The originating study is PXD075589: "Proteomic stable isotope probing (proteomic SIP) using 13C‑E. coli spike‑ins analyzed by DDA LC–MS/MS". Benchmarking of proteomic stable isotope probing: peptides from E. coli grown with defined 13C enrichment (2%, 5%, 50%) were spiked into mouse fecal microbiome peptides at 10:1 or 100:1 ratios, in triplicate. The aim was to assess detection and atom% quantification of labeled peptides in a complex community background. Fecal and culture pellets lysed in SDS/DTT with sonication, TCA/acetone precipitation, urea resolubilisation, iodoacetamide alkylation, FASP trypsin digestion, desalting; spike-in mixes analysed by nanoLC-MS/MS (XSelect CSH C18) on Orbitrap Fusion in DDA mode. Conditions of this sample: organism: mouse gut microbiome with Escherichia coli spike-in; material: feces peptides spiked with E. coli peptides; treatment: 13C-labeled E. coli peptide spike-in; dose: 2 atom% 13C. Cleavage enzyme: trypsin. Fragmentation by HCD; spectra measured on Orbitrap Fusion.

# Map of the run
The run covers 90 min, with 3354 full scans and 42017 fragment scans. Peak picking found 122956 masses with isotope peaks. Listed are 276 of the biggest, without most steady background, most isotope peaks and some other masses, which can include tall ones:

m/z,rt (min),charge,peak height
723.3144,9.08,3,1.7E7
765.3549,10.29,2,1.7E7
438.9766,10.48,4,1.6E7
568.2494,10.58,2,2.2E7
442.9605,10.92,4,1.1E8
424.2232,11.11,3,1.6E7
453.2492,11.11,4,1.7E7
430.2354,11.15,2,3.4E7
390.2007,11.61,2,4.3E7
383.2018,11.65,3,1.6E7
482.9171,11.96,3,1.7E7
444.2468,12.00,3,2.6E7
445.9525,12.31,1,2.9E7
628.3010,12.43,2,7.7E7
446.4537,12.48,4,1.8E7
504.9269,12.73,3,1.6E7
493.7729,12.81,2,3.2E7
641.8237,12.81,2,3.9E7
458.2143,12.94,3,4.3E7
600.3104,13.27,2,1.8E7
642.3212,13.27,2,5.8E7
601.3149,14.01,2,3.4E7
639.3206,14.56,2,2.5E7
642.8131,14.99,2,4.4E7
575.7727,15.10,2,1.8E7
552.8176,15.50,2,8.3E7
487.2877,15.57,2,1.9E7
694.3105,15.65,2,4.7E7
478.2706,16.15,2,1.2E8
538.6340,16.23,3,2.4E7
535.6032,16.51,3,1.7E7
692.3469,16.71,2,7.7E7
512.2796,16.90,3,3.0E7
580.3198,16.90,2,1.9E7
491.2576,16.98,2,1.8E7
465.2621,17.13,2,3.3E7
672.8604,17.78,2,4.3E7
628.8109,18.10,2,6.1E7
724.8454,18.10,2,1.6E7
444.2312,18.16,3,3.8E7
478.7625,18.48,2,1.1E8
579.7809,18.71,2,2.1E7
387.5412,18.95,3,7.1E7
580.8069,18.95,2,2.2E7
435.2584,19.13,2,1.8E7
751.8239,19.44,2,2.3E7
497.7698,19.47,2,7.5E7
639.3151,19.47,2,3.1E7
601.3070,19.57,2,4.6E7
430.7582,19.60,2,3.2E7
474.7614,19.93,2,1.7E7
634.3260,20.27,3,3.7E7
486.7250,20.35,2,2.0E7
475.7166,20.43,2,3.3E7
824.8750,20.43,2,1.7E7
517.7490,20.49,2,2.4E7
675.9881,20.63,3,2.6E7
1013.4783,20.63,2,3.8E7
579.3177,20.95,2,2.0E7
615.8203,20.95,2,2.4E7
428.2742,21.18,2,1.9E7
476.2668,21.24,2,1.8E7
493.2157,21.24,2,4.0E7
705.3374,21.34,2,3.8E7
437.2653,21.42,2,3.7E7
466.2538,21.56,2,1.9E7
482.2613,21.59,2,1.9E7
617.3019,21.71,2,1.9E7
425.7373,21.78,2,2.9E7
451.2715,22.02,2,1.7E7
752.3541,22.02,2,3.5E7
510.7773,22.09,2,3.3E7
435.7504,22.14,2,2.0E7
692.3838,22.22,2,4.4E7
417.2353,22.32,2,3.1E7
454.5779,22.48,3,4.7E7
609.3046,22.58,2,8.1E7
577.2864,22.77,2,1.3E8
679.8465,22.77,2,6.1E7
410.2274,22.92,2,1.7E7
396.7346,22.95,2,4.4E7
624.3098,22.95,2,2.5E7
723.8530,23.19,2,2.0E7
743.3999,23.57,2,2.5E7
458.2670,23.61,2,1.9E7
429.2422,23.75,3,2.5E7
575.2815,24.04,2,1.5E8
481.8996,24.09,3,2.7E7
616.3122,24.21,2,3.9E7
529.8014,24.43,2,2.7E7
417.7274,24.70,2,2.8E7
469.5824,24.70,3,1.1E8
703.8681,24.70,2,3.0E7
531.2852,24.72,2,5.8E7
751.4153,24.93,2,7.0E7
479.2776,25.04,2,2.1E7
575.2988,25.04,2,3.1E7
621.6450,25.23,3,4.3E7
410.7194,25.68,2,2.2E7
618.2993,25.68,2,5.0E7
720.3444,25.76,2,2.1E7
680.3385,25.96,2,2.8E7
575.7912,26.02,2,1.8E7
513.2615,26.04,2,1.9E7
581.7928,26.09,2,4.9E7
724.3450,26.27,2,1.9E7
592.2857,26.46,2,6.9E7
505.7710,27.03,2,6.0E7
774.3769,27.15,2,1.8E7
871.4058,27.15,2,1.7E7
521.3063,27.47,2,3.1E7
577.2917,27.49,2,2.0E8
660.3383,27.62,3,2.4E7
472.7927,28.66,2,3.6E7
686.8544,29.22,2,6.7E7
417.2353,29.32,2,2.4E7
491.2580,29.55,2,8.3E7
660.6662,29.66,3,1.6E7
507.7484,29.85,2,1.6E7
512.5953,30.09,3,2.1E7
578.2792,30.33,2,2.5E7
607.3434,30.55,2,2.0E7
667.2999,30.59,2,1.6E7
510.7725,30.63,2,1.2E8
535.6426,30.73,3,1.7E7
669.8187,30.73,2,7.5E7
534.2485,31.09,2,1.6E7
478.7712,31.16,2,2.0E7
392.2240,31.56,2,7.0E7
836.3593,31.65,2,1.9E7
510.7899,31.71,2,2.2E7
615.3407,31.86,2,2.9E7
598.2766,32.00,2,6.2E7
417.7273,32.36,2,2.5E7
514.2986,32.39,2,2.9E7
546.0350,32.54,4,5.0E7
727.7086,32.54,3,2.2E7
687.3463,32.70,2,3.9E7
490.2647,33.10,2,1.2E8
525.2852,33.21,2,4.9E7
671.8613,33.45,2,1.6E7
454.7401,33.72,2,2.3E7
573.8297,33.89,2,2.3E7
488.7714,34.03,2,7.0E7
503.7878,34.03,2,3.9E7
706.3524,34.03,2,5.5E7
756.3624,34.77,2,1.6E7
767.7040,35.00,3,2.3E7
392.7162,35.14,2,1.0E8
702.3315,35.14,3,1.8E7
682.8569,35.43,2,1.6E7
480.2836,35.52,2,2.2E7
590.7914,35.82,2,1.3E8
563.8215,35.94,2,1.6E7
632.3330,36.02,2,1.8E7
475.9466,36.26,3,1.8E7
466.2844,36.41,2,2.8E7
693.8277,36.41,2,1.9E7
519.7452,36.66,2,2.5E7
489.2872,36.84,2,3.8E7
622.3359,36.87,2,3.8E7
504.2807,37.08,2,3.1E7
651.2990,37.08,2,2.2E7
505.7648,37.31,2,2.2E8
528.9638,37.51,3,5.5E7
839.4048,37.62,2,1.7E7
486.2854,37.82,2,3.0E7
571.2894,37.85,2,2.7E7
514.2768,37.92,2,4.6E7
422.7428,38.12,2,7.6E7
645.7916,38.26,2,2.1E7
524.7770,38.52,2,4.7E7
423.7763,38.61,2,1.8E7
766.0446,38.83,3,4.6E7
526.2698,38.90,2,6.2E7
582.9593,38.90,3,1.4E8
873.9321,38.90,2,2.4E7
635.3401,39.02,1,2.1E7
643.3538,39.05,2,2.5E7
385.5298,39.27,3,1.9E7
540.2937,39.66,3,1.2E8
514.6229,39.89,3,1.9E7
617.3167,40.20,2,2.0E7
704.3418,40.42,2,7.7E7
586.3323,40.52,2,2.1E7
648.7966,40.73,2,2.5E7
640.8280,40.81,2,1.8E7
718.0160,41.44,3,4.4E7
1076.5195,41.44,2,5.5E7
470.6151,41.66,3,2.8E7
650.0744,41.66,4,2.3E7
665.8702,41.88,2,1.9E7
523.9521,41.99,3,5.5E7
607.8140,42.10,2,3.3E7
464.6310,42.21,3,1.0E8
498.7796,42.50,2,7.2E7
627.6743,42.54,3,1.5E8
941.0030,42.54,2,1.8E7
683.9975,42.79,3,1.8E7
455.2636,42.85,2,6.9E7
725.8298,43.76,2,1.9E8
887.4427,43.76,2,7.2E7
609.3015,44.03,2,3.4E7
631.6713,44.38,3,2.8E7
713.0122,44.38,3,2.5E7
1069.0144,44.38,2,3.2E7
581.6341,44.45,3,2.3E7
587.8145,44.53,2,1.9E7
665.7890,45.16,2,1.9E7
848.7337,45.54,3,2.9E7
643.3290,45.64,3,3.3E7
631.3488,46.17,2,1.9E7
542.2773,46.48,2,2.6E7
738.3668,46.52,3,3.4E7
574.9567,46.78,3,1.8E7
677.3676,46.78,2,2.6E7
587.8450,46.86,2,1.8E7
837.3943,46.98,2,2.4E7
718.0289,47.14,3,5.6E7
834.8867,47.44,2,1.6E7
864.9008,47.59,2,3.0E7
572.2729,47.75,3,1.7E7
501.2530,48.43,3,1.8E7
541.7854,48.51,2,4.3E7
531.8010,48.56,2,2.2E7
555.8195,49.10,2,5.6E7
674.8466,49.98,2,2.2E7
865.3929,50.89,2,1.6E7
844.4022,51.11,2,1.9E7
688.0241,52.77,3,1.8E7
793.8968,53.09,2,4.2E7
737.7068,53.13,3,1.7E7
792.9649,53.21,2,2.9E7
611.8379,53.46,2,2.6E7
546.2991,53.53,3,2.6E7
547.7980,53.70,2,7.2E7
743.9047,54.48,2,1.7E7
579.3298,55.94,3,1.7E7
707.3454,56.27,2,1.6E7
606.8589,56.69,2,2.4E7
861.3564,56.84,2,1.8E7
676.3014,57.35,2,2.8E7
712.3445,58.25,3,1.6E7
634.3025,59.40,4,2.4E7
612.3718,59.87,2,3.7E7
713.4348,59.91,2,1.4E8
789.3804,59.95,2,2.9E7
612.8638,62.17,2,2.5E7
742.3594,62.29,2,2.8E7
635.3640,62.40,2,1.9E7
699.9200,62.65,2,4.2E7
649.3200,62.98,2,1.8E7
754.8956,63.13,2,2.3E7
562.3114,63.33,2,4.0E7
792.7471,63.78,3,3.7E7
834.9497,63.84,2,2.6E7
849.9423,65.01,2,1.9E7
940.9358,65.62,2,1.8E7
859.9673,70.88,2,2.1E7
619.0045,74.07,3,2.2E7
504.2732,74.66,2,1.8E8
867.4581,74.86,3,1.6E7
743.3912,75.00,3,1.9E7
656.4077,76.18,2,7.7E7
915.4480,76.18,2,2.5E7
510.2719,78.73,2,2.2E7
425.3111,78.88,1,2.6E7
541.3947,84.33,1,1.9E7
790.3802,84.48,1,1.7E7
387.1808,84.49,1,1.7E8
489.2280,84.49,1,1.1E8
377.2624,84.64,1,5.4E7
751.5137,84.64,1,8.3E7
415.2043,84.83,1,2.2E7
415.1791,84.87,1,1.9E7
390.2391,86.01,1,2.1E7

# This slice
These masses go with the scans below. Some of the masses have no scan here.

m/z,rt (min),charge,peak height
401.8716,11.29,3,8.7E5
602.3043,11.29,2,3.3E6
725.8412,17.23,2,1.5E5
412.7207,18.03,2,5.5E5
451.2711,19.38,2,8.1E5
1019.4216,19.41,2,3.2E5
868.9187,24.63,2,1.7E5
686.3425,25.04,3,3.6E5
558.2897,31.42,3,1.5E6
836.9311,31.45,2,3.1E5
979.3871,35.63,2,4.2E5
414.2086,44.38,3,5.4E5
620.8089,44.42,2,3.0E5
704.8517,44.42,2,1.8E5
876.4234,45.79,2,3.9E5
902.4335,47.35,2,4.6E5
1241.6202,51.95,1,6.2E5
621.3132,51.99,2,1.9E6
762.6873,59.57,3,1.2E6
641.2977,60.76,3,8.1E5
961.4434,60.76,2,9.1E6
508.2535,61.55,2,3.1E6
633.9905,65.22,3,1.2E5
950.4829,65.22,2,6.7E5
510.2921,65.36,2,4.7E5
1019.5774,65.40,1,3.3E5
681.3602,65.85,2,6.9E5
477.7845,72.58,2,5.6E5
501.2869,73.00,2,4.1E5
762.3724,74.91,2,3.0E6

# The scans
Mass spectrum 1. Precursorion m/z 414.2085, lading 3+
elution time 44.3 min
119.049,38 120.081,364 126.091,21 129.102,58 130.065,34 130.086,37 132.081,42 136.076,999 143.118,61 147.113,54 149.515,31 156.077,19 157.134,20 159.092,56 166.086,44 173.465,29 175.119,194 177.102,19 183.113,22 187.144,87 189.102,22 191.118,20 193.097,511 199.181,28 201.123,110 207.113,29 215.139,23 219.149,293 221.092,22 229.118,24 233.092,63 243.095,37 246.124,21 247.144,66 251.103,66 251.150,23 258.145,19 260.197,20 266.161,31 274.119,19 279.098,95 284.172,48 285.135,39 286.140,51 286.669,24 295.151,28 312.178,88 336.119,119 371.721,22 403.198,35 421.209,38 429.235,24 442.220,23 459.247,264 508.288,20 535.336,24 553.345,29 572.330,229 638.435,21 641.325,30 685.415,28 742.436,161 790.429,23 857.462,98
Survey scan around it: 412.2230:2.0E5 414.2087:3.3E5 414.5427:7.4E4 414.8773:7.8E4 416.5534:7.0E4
Putative peptide: GYYDGLIFHR (high, 99%)
Ion assignments: imm F (120.081), imm Y (136.076), y1 (175.119), a2 (193.097), b2 (221.092), YD-CO internal (251.103), YD internal (279.098), FH internal (285.135), DGL internal (286.140), y4²⁺ (286.669), y2-NH3 (295.151), y2 (312.178), YDG internal (336.119), y6²⁺ (371.721), y7²⁺ (429.235), y3-NH3 (442.220), y3 (459.247), y4 (572.330), y5 (685.415), y6 (742.436), y7 (857.462)

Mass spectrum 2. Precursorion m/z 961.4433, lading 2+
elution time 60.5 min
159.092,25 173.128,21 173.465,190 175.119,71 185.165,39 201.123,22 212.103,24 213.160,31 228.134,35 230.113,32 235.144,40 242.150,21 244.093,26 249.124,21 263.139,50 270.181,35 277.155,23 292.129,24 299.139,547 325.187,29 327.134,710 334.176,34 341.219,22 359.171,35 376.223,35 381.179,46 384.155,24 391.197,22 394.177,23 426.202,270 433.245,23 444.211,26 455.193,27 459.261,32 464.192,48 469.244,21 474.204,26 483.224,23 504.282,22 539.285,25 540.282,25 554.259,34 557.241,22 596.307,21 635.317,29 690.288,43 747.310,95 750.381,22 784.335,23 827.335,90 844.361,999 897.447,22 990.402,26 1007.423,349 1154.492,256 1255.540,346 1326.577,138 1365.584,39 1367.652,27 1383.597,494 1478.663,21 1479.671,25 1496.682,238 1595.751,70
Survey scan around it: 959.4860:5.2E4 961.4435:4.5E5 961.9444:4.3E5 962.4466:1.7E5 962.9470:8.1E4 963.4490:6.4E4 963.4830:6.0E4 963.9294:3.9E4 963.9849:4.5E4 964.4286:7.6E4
Putative peptide: YYVLGATFYPGPEC[+57.0215]ER (high, 99%)
Ion assignments: y1 (175.119), VL-CO internal (185.165), GAT-H2O internal (212.103), VL internal (213.160), GAT internal (230.113), YV-CO internal (235.144), LGA internal (242.150), TF internal (249.124), YV internal (263.139), VLG internal (270.181), a2 (299.139), b2 (327.134), VLGA internal (341.219), YVL internal (376.223), PGPE internal (381.179), b3 (426.202), YVLG internal (433.245), y3 (464.192), ATFY internal (483.224), b4 (539.285), b5 (596.307), y5 (690.288), y6 (747.310), b7-H2O (750.381), y7-NH3 (827.335), y7 (844.361), b8-H2O (897.447), y8-NH3 (990.402), y8 (1007.423), y9 (1154.492), y10 (1255.540), y11 (1326.577), y12-H2O (1365.584), y12 (1383.597), y13-H2O (1478.663), y13-H2O iso1 (1479.671), y13 (1496.682), y14 (1595.751)

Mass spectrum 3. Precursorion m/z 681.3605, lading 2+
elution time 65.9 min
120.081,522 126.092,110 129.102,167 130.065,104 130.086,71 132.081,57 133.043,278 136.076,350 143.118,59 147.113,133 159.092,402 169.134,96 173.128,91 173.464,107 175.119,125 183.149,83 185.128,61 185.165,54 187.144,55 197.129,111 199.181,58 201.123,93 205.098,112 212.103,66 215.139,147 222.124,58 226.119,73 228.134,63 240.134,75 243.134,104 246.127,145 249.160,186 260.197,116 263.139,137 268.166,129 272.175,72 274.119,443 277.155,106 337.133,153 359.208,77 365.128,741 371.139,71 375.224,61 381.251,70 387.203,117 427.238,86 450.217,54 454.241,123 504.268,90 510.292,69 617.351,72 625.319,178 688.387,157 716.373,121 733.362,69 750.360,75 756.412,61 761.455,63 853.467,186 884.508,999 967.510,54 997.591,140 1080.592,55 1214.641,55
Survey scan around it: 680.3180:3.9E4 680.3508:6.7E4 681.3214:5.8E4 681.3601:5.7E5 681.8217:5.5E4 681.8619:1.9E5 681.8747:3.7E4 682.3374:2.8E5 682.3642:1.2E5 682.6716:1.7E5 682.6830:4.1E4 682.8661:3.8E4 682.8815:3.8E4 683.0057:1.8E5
Putative peptide: FGC[+57.0215]LPVALEDLK (high, 99%)
Ion assignments: imm F (120.081), y1-H2O (129.102), y1-NH3 (130.086), imm C(cam) (133.043), y1 (147.113), b2 (205.098), y2 (260.197), PVA internal (268.166), a3 (337.133), b3 (365.128), y3 (375.224), LPVA internal (381.251), y4 (504.268), PVALE internal (510.292), y5 (617.351), PVALED internal (625.319), y6 (688.387), y8 (884.508), y9 (997.591), y11 (1214.641)

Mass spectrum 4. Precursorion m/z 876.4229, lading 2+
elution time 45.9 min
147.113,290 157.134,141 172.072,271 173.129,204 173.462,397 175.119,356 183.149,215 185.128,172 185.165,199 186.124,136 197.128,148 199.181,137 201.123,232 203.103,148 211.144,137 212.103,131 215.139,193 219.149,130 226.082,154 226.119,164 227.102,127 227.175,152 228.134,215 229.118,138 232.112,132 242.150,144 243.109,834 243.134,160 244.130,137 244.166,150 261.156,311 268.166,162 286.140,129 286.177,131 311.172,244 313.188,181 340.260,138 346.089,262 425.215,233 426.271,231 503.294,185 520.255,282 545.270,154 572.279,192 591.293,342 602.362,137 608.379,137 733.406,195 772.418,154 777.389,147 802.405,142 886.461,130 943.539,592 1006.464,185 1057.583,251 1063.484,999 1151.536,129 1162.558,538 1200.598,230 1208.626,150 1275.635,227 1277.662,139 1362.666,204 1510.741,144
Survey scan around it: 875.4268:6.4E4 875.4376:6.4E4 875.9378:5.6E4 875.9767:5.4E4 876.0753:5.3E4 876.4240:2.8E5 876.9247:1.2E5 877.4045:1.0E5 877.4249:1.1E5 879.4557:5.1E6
Putative peptide: NGAFSLVGGGDSVAC[+57.0215]VNK (high, 99%)
Ion assignments: y1 (147.113), b2 (172.072), b3-NH3 (226.082), b3 (243.109), y2-NH3 (244.130), y2 (261.156), y4 (520.255), b6-H2O (572.279), y5 (591.293), y7 (777.389), y10 (1006.464), y11 (1063.484), y12 (1162.558), y13 (1275.635), y14 (1362.666)

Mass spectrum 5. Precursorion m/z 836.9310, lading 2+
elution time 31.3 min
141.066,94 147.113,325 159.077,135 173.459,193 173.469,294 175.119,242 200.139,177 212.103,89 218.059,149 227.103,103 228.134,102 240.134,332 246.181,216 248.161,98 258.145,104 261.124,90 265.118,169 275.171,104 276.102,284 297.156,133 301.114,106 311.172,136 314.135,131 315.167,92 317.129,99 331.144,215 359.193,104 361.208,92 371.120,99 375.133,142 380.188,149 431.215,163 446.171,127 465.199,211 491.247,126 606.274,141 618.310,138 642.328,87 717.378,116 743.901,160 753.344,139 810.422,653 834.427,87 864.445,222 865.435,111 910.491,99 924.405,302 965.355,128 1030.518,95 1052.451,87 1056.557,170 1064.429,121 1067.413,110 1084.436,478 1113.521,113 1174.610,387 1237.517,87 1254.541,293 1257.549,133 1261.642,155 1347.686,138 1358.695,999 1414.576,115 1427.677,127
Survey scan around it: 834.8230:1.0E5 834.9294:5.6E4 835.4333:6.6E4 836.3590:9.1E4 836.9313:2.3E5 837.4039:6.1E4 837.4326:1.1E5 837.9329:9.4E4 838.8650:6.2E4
Putative peptide: DAKPSPNVFVQEDVK (high, 99%)
Ion assignments: y1 (147.113), a2 (159.077), y2 (246.181), b3-H2O (297.156), PNV internal (311.172), b3 (315.167), y3 (361.208), y5 (618.310), PSPNVF internal (642.328), y6 (717.378), y13²⁺ (743.901), y7 (864.445), y10 (1174.610), y11 (1261.642), y12 (1358.695), b13 (1427.677)
Another precursor seems to contribute: GTVC[+57.0215]GLC[+57.0215]GNFDDQTK, charge 2, m/z 836.36; its peaks: y2 (248.161), b3 (258.145), y4 (491.247), y5 (606.274), y6 (753.344), y8 (924.405), y9 (1084.436), y11 (1254.541), y12 (1414.576)

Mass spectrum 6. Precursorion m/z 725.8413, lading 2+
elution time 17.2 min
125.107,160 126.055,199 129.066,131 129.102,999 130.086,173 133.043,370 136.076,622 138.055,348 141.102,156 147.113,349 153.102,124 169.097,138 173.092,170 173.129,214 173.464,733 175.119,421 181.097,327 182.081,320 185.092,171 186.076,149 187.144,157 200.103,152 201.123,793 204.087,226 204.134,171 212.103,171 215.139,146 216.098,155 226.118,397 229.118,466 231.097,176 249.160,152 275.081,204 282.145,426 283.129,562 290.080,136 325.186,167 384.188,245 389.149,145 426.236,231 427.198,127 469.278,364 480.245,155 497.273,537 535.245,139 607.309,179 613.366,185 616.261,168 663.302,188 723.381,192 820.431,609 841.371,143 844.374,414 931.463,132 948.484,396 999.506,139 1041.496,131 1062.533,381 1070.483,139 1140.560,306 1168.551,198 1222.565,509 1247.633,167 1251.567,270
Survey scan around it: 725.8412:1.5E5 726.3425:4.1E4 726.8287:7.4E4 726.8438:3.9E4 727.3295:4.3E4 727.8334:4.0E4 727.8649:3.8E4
Putative peptide: VEC[+57.0215]NQGRPQVTY (high, 99%)
Ion assignments: imm C(cam) (133.043), imm Y (136.076), y1 (182.081), a2 (201.123), b2 (229.118), y2 (283.129), PQV internal (325.186), b3 (389.149), PQVT internal (426.236), b9²⁺ (535.245), y5 (607.309), y7 (820.431), b7 (844.374), y8-NH3 (931.463), y8 (948.484), y9 (1062.533), a10 (1140.560), b10 (1168.551), y10 (1222.565)

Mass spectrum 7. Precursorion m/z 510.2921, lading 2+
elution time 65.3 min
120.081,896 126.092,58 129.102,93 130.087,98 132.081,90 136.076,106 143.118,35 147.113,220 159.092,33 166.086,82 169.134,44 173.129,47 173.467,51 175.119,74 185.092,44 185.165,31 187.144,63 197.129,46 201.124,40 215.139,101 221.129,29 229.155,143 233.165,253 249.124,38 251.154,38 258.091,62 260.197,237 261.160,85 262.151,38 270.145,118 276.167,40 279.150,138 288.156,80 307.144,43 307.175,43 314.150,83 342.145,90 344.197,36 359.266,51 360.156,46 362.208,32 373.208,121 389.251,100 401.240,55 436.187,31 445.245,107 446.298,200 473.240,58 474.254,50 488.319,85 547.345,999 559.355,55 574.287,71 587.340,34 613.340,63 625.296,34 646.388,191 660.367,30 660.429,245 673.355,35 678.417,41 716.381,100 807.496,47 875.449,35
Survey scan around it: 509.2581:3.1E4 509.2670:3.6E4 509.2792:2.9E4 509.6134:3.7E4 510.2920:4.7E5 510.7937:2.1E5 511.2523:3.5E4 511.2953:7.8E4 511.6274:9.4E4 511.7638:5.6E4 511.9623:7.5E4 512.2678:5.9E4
Putative peptide: [-17.0265]-QTFITSVIK (high, 99%)
Ion assignments: imm F (120.081), y1-H2O (129.102), y1-NH3 (130.087), y1 (147.113), a2 (185.092), y4-NH3²⁺ (215.139), TF-CO internal (221.129), FI-CO internal (233.165), TF internal (249.124), y2 (260.197), FI internal (261.160), TSV-H2O internal (270.145), TSV internal (288.156), b3-H2O (342.145), TFI-H2O internal (344.197), y3 (359.266), b3 (360.156), TFI internal (362.208), ITSV internal (401.240), a4 (445.245), y4 (446.298), b4 (473.240), y5 (547.345), b5 (574.287), y6 (660.429), y7 (807.496)

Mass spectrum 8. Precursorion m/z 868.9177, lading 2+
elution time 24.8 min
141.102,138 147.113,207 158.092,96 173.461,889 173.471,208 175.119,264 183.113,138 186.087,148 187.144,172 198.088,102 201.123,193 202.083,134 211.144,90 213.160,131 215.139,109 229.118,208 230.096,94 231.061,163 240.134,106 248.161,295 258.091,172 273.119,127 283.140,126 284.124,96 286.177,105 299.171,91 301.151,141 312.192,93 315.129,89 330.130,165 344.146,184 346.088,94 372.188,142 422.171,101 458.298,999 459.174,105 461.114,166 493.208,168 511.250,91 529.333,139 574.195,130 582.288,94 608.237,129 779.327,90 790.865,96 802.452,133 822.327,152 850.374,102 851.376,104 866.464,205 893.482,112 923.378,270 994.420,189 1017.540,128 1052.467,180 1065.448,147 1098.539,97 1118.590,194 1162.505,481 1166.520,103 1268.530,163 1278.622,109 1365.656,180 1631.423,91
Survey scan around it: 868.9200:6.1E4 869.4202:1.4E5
Putative peptide: VSNASC[+57.0215]TTNC[+57.0215]LAPITK (high, 99%)
Ion assignments: y1 (147.113), y2 (248.161), SNA internal (273.119), b3-H2O (283.140), b3-NH3 (284.124), b3 (301.151), PIT internal (312.192), b4 (372.188), y4 (458.298), y5 (529.333), y7 (802.452), y9 (1017.540), y10 (1118.590), y11 (1278.622), y12 (1365.656)

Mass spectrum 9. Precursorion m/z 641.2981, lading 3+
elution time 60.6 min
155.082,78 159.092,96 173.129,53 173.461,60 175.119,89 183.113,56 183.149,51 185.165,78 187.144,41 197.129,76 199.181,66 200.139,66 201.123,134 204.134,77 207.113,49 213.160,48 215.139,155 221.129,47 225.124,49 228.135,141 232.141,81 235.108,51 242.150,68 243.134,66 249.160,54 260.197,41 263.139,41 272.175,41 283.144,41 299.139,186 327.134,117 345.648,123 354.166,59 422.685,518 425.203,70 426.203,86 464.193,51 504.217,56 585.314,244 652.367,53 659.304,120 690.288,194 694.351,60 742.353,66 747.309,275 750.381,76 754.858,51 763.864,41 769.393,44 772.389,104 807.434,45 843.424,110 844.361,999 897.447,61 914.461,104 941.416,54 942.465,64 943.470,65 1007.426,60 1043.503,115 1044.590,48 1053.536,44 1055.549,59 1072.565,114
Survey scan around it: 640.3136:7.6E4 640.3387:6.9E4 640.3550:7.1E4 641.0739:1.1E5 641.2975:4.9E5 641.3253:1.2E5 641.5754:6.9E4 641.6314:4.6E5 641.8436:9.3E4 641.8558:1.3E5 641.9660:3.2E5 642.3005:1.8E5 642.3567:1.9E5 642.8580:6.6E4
The same neutral mass as scan 2, at another charge and at about the same time. Recurring here: scan 2's b2, b3, y1, y3, y5, y6, y7 and y8.
Putative peptide: YYVLGATFYPGPEC[+57.0215]ER (high, 99%)
Ion assignments: PG internal (155.082), y1 (175.119), VL-CO internal (185.165), VL internal (213.160), LGA internal (242.150), YV internal (263.139), a2 (299.139), b2 (327.134), y5²⁺ (345.648), y7²⁺ (422.685), b3 (426.203), y3 (464.193), y8²⁺ (504.217), y5 (690.288), y6 (747.309), b7-H2O (750.381), y7 (844.361), b8-H2O (897.447), y8 (1007.426)

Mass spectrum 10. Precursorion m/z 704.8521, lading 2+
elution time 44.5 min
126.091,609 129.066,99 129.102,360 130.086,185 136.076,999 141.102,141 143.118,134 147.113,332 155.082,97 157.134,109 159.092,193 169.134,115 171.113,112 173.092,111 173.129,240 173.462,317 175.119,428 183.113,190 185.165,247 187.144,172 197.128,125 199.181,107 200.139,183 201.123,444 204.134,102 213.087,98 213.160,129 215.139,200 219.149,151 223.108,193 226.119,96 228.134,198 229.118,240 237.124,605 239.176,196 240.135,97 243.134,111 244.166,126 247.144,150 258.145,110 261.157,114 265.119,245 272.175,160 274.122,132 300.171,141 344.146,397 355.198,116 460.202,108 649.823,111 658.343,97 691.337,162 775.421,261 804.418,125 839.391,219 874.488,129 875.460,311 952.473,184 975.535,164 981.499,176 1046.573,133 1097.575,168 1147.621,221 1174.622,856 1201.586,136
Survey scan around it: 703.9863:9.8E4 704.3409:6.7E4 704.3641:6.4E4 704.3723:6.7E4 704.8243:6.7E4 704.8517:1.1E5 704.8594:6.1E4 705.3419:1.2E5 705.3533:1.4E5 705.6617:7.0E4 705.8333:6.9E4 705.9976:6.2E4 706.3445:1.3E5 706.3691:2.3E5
Putative peptide: IDDIISQYAENK (high, 99%)
Ion assignments: y1-H2O (129.102), y1-NH3 (130.086), imm Y (136.076), y1 (147.113), a2 (201.123), b2 (229.118), y2 (261.157), b3 (344.146), y7 (839.391), y8 (952.473)

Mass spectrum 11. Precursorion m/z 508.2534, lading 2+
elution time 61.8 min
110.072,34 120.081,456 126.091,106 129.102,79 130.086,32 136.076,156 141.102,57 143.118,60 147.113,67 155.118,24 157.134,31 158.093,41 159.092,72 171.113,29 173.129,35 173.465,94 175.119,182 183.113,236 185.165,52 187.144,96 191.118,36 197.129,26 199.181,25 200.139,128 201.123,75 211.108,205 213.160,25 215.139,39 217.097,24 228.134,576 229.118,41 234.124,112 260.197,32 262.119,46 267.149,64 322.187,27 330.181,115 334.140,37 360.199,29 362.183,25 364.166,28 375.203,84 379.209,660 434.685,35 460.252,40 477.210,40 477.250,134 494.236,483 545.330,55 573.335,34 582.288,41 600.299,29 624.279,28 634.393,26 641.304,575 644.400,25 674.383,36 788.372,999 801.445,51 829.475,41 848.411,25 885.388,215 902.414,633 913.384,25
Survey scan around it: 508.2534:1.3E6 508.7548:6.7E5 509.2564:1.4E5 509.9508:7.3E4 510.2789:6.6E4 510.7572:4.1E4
Putative peptide: INFFDGFR (high, 99%)
Ion assignments: imm F (120.081), y1-NH3 (158.093), y1 (175.119), a2 (200.139), b2-NH3 (211.108), b2 (228.134), NF-CO internal (234.124), NF internal (262.119), y2 (322.187), y3-NH3 (362.183), b3 (375.203), y3 (379.209), y4-NH3 (477.210), y4 (494.236), y5-NH3 (624.279), y5 (641.304), y6 (788.372), y7-NH3 (885.388), y7 (902.414)

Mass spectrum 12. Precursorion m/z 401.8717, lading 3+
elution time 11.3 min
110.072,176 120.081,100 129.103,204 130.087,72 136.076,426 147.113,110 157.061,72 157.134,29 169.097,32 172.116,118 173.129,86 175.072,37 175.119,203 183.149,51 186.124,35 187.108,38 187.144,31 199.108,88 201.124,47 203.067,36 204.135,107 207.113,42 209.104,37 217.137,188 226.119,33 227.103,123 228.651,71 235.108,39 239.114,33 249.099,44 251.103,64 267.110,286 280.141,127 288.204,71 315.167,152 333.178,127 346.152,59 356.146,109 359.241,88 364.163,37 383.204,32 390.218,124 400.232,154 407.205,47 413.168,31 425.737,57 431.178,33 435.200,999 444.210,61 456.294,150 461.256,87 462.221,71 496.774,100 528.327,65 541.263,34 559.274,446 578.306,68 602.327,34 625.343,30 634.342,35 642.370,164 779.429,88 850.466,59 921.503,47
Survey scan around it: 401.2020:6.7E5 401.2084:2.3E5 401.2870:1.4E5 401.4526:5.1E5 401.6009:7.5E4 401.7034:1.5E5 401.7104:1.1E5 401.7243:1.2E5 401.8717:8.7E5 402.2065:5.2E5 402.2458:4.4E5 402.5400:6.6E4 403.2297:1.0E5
Putative peptide: HEPAPIPEEGK (high, 99%)
Ion assignments: imm H (110.072), y1-H2O (129.103), y1-NH3 (130.087), y1 (147.113), PA internal (169.097), y2-H2O (186.124), y2-NH3 (187.108), EP-CO internal (199.108), y2 (204.135), EP internal (227.103), a2 (239.114), b2-H2O (249.099), b2 (267.110), y5²⁺ (280.141), y3-H2O (315.167), y3 (333.178), b3-H2O (346.152), PEE internal (356.146), b3 (364.163), a4 (407.205), PEEG internal (413.168), b4 (435.200), y4-H2O (444.210), y4 (462.221), y5-H2O (541.263), y5 (559.274)

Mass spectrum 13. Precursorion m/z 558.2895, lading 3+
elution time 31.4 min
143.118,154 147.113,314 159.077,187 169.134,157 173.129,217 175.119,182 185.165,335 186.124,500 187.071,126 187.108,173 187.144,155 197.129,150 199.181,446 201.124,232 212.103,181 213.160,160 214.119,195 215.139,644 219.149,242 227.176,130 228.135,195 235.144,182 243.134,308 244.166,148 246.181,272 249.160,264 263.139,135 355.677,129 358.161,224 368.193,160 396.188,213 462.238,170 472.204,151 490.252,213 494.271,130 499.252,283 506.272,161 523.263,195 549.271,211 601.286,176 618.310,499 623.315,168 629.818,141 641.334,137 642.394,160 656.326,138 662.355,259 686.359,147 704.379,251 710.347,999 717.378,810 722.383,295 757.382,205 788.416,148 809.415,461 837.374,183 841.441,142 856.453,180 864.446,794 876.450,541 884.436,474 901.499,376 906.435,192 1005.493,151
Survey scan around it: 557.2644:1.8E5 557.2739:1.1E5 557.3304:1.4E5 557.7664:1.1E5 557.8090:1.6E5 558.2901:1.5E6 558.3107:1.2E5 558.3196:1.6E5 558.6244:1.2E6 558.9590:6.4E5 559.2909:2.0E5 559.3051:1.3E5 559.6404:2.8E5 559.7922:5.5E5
The same neutral mass as scan 5, in a different charge state and at about the same time. Recurring here: scan 5's y1, y2, y5, y6 and y7.
Putative peptide: DAKPSPNVFVQEDVK (high, 99%)
Ion assignments: y1 (147.113), a2 (159.077), b2 (187.071), y2 (246.181), b7²⁺ (355.677), PSPN internal (396.188), VQED internal (472.204), y4 (490.252), b5 (499.252), y5-NH3 (601.286), y5 (618.310), b7 (710.347), y6 (717.378), b8 (809.415), y7 (864.446)

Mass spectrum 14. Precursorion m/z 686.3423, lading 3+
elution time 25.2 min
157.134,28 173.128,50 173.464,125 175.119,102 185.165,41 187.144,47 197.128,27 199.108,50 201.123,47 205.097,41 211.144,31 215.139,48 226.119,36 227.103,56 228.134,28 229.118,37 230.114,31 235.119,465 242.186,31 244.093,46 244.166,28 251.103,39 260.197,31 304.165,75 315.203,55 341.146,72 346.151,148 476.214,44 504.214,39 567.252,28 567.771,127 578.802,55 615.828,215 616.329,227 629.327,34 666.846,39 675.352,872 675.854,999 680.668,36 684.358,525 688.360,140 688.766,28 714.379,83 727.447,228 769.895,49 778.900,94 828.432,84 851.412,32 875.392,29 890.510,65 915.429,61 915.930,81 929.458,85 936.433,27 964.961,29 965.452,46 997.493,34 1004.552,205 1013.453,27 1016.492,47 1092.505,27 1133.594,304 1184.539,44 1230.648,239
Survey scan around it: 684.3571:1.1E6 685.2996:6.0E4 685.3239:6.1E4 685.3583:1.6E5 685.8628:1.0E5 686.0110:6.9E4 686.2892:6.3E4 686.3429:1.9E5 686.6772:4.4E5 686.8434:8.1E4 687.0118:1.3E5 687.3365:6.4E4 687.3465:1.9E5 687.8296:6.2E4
Putative peptide: KVEAAQFVATHDGEVC[+57.0215]PAK (medium, 75%)
Ion assignments: y2-NH3 (201.123), b2-NH3 (211.144), y3 (315.203), parent-NH3³⁺ (680.668), y8 (875.392), y17²⁺ (915.429), y17²⁺ iso1 (915.930), y18²⁺ (964.961), y11 (1184.539)

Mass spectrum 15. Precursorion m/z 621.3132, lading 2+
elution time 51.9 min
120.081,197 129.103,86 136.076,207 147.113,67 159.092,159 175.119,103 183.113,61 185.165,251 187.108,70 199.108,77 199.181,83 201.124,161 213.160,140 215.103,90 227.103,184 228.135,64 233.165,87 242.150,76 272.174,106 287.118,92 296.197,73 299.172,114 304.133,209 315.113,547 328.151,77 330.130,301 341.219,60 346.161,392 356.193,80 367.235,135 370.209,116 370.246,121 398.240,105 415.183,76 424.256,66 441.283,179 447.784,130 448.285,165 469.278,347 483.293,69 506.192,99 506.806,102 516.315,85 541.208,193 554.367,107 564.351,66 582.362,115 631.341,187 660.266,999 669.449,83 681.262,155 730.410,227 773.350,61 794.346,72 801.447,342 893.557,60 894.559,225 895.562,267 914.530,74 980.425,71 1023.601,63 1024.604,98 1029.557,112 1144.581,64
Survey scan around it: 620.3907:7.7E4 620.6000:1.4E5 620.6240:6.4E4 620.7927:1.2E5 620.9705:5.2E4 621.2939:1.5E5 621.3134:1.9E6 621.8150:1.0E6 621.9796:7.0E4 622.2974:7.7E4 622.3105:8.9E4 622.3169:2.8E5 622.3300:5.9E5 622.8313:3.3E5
Putative peptide: GALGVAIPGC[+57.0215]PET (high, 99%)
Ion assignments: GVA internal (228.135), b3 (242.150), b4 (299.172), PGC[+57.0215] internal (315.113), y3-H2O (328.151), ALGV internal (341.219), y3 (346.161), a5 (370.246), b5 (398.240), a6 (441.283), b6 (469.278), y4 (506.192), PGC[+57.0215]PE internal (541.208), a7 (554.367), b7-H2O (564.351), b7 (582.362), y6 (660.266), y7 (773.350)

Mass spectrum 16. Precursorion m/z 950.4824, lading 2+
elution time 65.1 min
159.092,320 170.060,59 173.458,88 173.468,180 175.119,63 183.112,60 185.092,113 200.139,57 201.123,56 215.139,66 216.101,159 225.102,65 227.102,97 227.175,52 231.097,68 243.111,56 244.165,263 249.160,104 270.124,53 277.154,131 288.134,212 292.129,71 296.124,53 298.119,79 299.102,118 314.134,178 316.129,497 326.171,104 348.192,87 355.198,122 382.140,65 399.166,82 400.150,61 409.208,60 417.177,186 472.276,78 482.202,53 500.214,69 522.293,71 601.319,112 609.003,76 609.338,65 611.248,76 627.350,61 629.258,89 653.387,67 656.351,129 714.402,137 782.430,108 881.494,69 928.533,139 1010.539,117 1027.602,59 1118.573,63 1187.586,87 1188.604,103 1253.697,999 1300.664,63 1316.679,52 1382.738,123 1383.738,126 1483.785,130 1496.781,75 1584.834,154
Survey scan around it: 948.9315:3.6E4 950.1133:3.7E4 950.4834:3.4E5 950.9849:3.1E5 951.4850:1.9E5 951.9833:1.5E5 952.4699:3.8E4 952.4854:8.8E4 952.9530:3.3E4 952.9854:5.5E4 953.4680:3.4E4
Putative peptide: WETTEPEVTILEVEPK (high, 99%)
Ion assignments: imm W (159.092), VT-H2O internal (183.112), VT internal (201.123), TI internal (215.139), EP internal (227.102), IL internal (227.175), ET internal (231.097), y2 (244.165), a2 (288.134), b2-H2O (298.119), b2 (316.129), PEV internal (326.171), y3-H2O (355.198), b3-H2O (399.166), b3 (417.177), y4 (472.276), b4-H2O (500.214), y5 (601.319), y11²⁺ (627.350), b5-H2O (629.258), PEVTIL internal (653.387), y6 (714.402), y8 (928.533), y9 (1027.602), y11 (1253.697), y12 (1382.738), y12 iso1 (1383.738), y13 (1483.785), y14 (1584.834)

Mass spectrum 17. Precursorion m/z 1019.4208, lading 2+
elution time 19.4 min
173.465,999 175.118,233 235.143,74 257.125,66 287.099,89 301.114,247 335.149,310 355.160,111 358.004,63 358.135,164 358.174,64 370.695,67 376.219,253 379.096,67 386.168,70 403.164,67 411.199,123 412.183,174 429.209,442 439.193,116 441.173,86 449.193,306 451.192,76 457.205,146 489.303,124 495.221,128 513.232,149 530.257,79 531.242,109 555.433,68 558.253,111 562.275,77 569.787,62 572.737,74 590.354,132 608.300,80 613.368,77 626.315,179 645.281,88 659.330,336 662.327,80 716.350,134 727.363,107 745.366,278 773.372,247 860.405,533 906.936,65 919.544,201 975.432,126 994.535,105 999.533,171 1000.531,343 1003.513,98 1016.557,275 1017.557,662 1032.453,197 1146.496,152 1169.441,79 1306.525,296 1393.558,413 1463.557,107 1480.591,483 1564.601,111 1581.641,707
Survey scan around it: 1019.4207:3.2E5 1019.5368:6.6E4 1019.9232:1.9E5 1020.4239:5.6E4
Putative peptide: AGGDGVTSSC[+57.0215]NGDSGGPLNC[+57.0215]R (high, 99%)
Ion assignments: y1 (175.118), NGD internal (287.099), b4 (301.114), y2 (335.149), b5 (358.135), a6 (429.209), b6-H2O (439.193), y3 (449.193), b6 (457.205), a7 (530.257), b7 (558.253), y4 (562.275), b8 (645.281), y5 (659.330), y6 (716.350), y7 (773.372), y8 (860.405), y9 (975.432), y10 (1032.453), y11 (1146.496), y12 (1306.525), y13 (1393.558), y14-NH3 (1463.557), y14 (1480.591), y15-NH3 (1564.601), y15 (1581.641)

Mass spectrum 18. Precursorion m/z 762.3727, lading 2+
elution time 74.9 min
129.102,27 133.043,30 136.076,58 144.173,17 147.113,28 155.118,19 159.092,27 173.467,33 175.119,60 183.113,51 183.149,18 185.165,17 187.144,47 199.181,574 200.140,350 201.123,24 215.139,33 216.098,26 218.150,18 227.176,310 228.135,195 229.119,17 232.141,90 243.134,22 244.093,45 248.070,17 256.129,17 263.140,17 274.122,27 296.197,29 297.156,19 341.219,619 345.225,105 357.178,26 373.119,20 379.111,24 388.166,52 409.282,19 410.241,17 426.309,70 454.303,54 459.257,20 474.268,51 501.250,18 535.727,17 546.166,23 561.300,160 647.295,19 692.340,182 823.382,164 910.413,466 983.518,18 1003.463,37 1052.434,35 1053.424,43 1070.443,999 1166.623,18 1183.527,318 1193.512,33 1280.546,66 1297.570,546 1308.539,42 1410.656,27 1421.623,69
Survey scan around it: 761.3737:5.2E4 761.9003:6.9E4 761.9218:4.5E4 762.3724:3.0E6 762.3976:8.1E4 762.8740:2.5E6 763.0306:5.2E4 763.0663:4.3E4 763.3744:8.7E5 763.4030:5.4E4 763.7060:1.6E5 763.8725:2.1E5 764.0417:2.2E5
Putative peptide: IINIC[+57.0215]SMMSELGR (high, 99%)
Ion assignments: imm C(cam) (133.043), y1 (175.119), a2 (199.181), IN-CO internal (200.140), EL-CO internal (215.139), b2 (227.176), IN internal (228.135), y2 (232.141), EL internal (243.134), C[+57.0215]S internal (248.070), IC[+57.0215] internal (274.122), b3 (341.219), y3 (345.225), C[+57.0215]SM internal (379.111), NIC[+57.0215] internal (388.166), a4 (426.309), b4 (454.303), y4 (474.268), INIC[+57.0215] internal (501.250), y9²⁺ (535.727), y5 (561.300), y6 (692.340), y7 (823.382), y8 (910.413), y9-H2O (1052.434), y9-NH3 (1053.424), y9 (1070.443), y10 (1183.527), y11-NH3 (1280.546), y11 (1297.570), y12 (1410.656)

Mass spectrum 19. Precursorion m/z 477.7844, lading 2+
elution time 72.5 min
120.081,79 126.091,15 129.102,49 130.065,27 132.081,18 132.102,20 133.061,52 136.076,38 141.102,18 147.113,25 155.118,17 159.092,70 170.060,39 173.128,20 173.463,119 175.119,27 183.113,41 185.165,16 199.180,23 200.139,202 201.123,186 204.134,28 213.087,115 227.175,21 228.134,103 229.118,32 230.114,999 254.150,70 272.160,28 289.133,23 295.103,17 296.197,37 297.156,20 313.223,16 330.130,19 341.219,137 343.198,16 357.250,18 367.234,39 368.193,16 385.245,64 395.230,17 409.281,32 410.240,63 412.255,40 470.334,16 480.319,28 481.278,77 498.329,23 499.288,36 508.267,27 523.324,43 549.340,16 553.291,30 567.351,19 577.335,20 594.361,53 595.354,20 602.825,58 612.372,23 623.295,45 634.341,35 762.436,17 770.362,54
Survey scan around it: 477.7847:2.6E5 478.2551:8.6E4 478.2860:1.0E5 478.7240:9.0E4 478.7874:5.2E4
Putative peptide: NLIASLIPN (high, 99%)
Ion assignments: y1 (133.061), SL-CO internal (173.128), SL-H2O internal (183.113), LI-CO internal (199.180), a2 (200.139), SL internal (201.123), y2-NH3 (213.087), LI internal (227.175), b2 (228.134), y2 (230.114), IAS-H2O internal (254.150), IAS internal (272.160), a3 (313.223), b3 (341.219), y3 (343.198), LIAS internal (385.245), b4-NH3 (395.230), b4 (412.255), b5-H2O (481.278), b5 (499.288), b6-H2O (594.361), b6 (612.372)

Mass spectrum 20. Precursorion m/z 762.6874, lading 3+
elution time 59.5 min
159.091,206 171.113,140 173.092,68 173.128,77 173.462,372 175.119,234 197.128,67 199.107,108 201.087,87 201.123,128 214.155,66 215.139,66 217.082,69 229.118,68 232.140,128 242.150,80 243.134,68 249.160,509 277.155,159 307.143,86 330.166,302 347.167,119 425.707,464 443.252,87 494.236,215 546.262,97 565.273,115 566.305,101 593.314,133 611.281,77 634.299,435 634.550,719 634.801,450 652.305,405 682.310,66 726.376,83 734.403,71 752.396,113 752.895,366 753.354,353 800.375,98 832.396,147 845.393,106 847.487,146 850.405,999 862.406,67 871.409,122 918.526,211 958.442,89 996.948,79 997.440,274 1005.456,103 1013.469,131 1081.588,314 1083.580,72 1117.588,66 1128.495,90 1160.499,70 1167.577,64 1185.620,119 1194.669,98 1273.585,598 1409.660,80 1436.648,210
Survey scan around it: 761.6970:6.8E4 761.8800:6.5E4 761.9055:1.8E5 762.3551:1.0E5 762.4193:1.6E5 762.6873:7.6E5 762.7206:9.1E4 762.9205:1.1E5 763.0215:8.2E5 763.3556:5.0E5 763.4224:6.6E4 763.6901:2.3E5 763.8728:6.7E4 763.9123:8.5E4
Putative peptide: YLWEAHASSLDYPTSAFGDR (high, 99%)
Ion assignments: imm W (159.091), PT-CO internal (171.113), EA-CO internal (173.092), SL-CO internal (173.128), y1 (175.119), PT internal (199.107), EA internal (201.087), SL internal (201.123), LD internal (229.118), a2 (249.160), b2 (277.155), y3 (347.167), y8²⁺ (425.707), y4 (494.236), y5 (565.273), y6-H2O (634.299), y6 (652.305), y7 (753.354), b6 (800.375), y8-H2O (832.396), y8 (850.405), b7 (871.409), b8 (958.442), y18-NH3²⁺ (996.948), y18²⁺ (1005.456), y9 (1013.469), y10 (1128.495), b11 (1273.585), b12 (1436.648)

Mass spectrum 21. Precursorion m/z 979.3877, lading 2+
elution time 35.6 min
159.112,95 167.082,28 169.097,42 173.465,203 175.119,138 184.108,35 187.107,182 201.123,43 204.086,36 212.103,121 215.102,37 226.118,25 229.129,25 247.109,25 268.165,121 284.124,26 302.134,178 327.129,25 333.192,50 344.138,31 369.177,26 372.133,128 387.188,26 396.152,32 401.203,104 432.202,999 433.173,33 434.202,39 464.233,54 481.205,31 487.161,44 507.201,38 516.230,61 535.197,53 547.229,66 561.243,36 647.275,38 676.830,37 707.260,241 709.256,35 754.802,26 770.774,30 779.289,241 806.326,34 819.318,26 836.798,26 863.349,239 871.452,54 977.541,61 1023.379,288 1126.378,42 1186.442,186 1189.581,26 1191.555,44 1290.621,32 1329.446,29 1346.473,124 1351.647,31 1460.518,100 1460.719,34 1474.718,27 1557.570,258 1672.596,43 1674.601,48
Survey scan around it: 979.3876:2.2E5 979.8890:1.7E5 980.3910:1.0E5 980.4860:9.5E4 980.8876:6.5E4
Putative peptide: VSVDPNC[+57.0215]YC[+57.0215]GVC[+57.0215]DPC[+57.0215]R (high, 99%)
Ion assignments: a2 (159.112), b2-H2O (169.097), y1 (175.119), PN-CO internal (184.108), b2 (187.107), PN internal (212.103), VD internal (215.102), b3-H2O (268.165), SVD-H2O internal (284.124), SVD internal (302.134), DPN internal (327.129), PNC[+57.0215] internal (372.133), b4 (401.203), y3 (432.202), DPNC[+57.0215] internal (487.161), PNC[+57.0215]Y internal (535.197), y4 (547.229), y5 (707.260), y12-NH3²⁺ (770.774), y12²⁺ (779.289), y6 (806.326), y13²⁺ (836.798), y7 (863.349), y8 (1023.379), y9 (1186.442), y10-NH3 (1329.446), y10 (1346.473), y11 (1460.518), y12 (1557.570), y13 (1672.596)

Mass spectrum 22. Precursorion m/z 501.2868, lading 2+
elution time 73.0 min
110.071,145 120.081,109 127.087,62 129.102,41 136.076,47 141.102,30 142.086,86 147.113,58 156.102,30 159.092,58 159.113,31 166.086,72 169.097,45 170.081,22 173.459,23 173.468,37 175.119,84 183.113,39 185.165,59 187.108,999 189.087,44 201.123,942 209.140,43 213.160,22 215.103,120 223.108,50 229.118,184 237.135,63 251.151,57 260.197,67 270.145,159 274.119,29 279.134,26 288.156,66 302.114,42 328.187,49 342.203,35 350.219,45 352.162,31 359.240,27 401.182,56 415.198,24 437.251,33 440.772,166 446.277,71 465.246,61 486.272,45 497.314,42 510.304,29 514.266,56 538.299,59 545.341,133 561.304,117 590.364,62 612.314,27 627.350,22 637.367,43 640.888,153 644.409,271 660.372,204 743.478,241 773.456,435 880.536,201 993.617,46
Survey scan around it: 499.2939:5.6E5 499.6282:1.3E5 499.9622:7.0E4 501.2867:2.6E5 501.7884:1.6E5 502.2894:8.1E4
Putative peptide: DILVDWLK (fairly high, 90%)
Ion assignments: y1-H2O (129.102), y1 (147.113), imm W (159.092), a2 (201.123), b2 (229.118), y2 (260.197), LVD internal (328.187), b3 (342.203), VDW internal (401.182), DWL internal (415.198), y3 (446.277), LVDW internal (514.266), y4 (561.304), y5 (660.372), y6 (773.456)

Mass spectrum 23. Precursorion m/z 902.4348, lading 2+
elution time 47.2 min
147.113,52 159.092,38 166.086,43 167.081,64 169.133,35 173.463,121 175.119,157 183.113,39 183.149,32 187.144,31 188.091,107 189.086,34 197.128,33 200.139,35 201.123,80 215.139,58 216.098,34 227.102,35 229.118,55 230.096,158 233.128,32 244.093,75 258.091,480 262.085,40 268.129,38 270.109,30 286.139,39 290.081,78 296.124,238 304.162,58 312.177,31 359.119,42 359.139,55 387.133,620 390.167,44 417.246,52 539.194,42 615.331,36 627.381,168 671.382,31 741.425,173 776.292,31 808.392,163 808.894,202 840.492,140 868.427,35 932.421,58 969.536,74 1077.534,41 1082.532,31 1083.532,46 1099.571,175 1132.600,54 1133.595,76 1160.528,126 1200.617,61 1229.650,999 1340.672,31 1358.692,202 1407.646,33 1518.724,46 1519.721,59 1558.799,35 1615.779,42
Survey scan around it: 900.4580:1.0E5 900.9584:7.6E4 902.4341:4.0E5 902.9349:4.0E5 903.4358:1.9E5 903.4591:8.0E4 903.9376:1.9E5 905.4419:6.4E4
Putative peptide: STPC[+57.0215]EPYEVNPILER (high, 99%)
Ion assignments: y1 (175.119), b2 (189.086), b3-H2O (268.129), b3 (286.139), y2 (304.162), TPC[+57.0215] internal (359.139), PC[+57.0215]E internal (387.133), EPY internal (390.167), y3 (417.246), y10²⁺ (615.331), y5 (627.381), y6 (741.425), PC[+57.0215]EPYE internal (776.292), y13²⁺ (808.392), y13²⁺ iso1 (808.894), y7 (840.492), y8 (969.536), y9 (1132.600), y9 iso1 (1133.595), y10 (1229.650), y11-H2O (1340.672), y11 (1358.692), y12 (1518.724), y12 iso1 (1519.721), y13 (1615.779)

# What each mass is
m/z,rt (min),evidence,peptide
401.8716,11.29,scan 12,HEPAPIPEEGK
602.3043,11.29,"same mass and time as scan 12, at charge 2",HEPAPIPEEGK
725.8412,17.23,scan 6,VEC[+57.0215]NQGRPQVTY
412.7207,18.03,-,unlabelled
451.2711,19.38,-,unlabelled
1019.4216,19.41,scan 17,AGGDGVTSSC[+57.0215]NGDSGGPLNC[+57.0215]R
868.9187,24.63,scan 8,VSNASC[+57.0215]TTNC[+57.0215]LAPITK
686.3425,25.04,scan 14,KVEAAQFVATHDGEVC[+57.0215]PAK (uncertain)
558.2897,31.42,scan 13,DAKPSPNVFVQEDVK
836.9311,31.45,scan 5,DAKPSPNVFVQEDVK
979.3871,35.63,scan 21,VSVDPNC[+57.0215]YC[+57.0215]GVC[+57.0215]DPC[+57.0215]R
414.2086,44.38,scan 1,GYYDGLIFHR
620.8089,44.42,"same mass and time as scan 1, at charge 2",GYYDGLIFHR
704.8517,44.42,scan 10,IDDIISQYAENK
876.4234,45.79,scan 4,NGAFSLVGGGDSVAC[+57.0215]VNK
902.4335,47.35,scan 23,STPC[+57.0215]EPYEVNPILER
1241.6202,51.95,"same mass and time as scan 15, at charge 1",GALGVAIPGC[+57.0215]PET
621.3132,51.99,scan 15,GALGVAIPGC[+57.0215]PET
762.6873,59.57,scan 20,YLWEAHASSLDYPTSAFGDR
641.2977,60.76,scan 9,YYVLGATFYPGPEC[+57.0215]ER
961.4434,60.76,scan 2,YYVLGATFYPGPEC[+57.0215]ER
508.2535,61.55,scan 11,INFFDGFR
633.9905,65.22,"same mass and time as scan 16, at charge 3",WETTEPEVTILEVEPK
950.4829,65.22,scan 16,WETTEPEVTILEVEPK
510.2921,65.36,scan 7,[-17.0265]-QTFITSVIK
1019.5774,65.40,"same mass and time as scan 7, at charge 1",[-17.0265]-QTFITSVIK
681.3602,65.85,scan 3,FGC[+57.0215]LPVALEDLK
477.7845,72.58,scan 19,NLIASLIPN
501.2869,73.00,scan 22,DILVDWLK
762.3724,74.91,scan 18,IINIC[+57.0215]SMMSELGR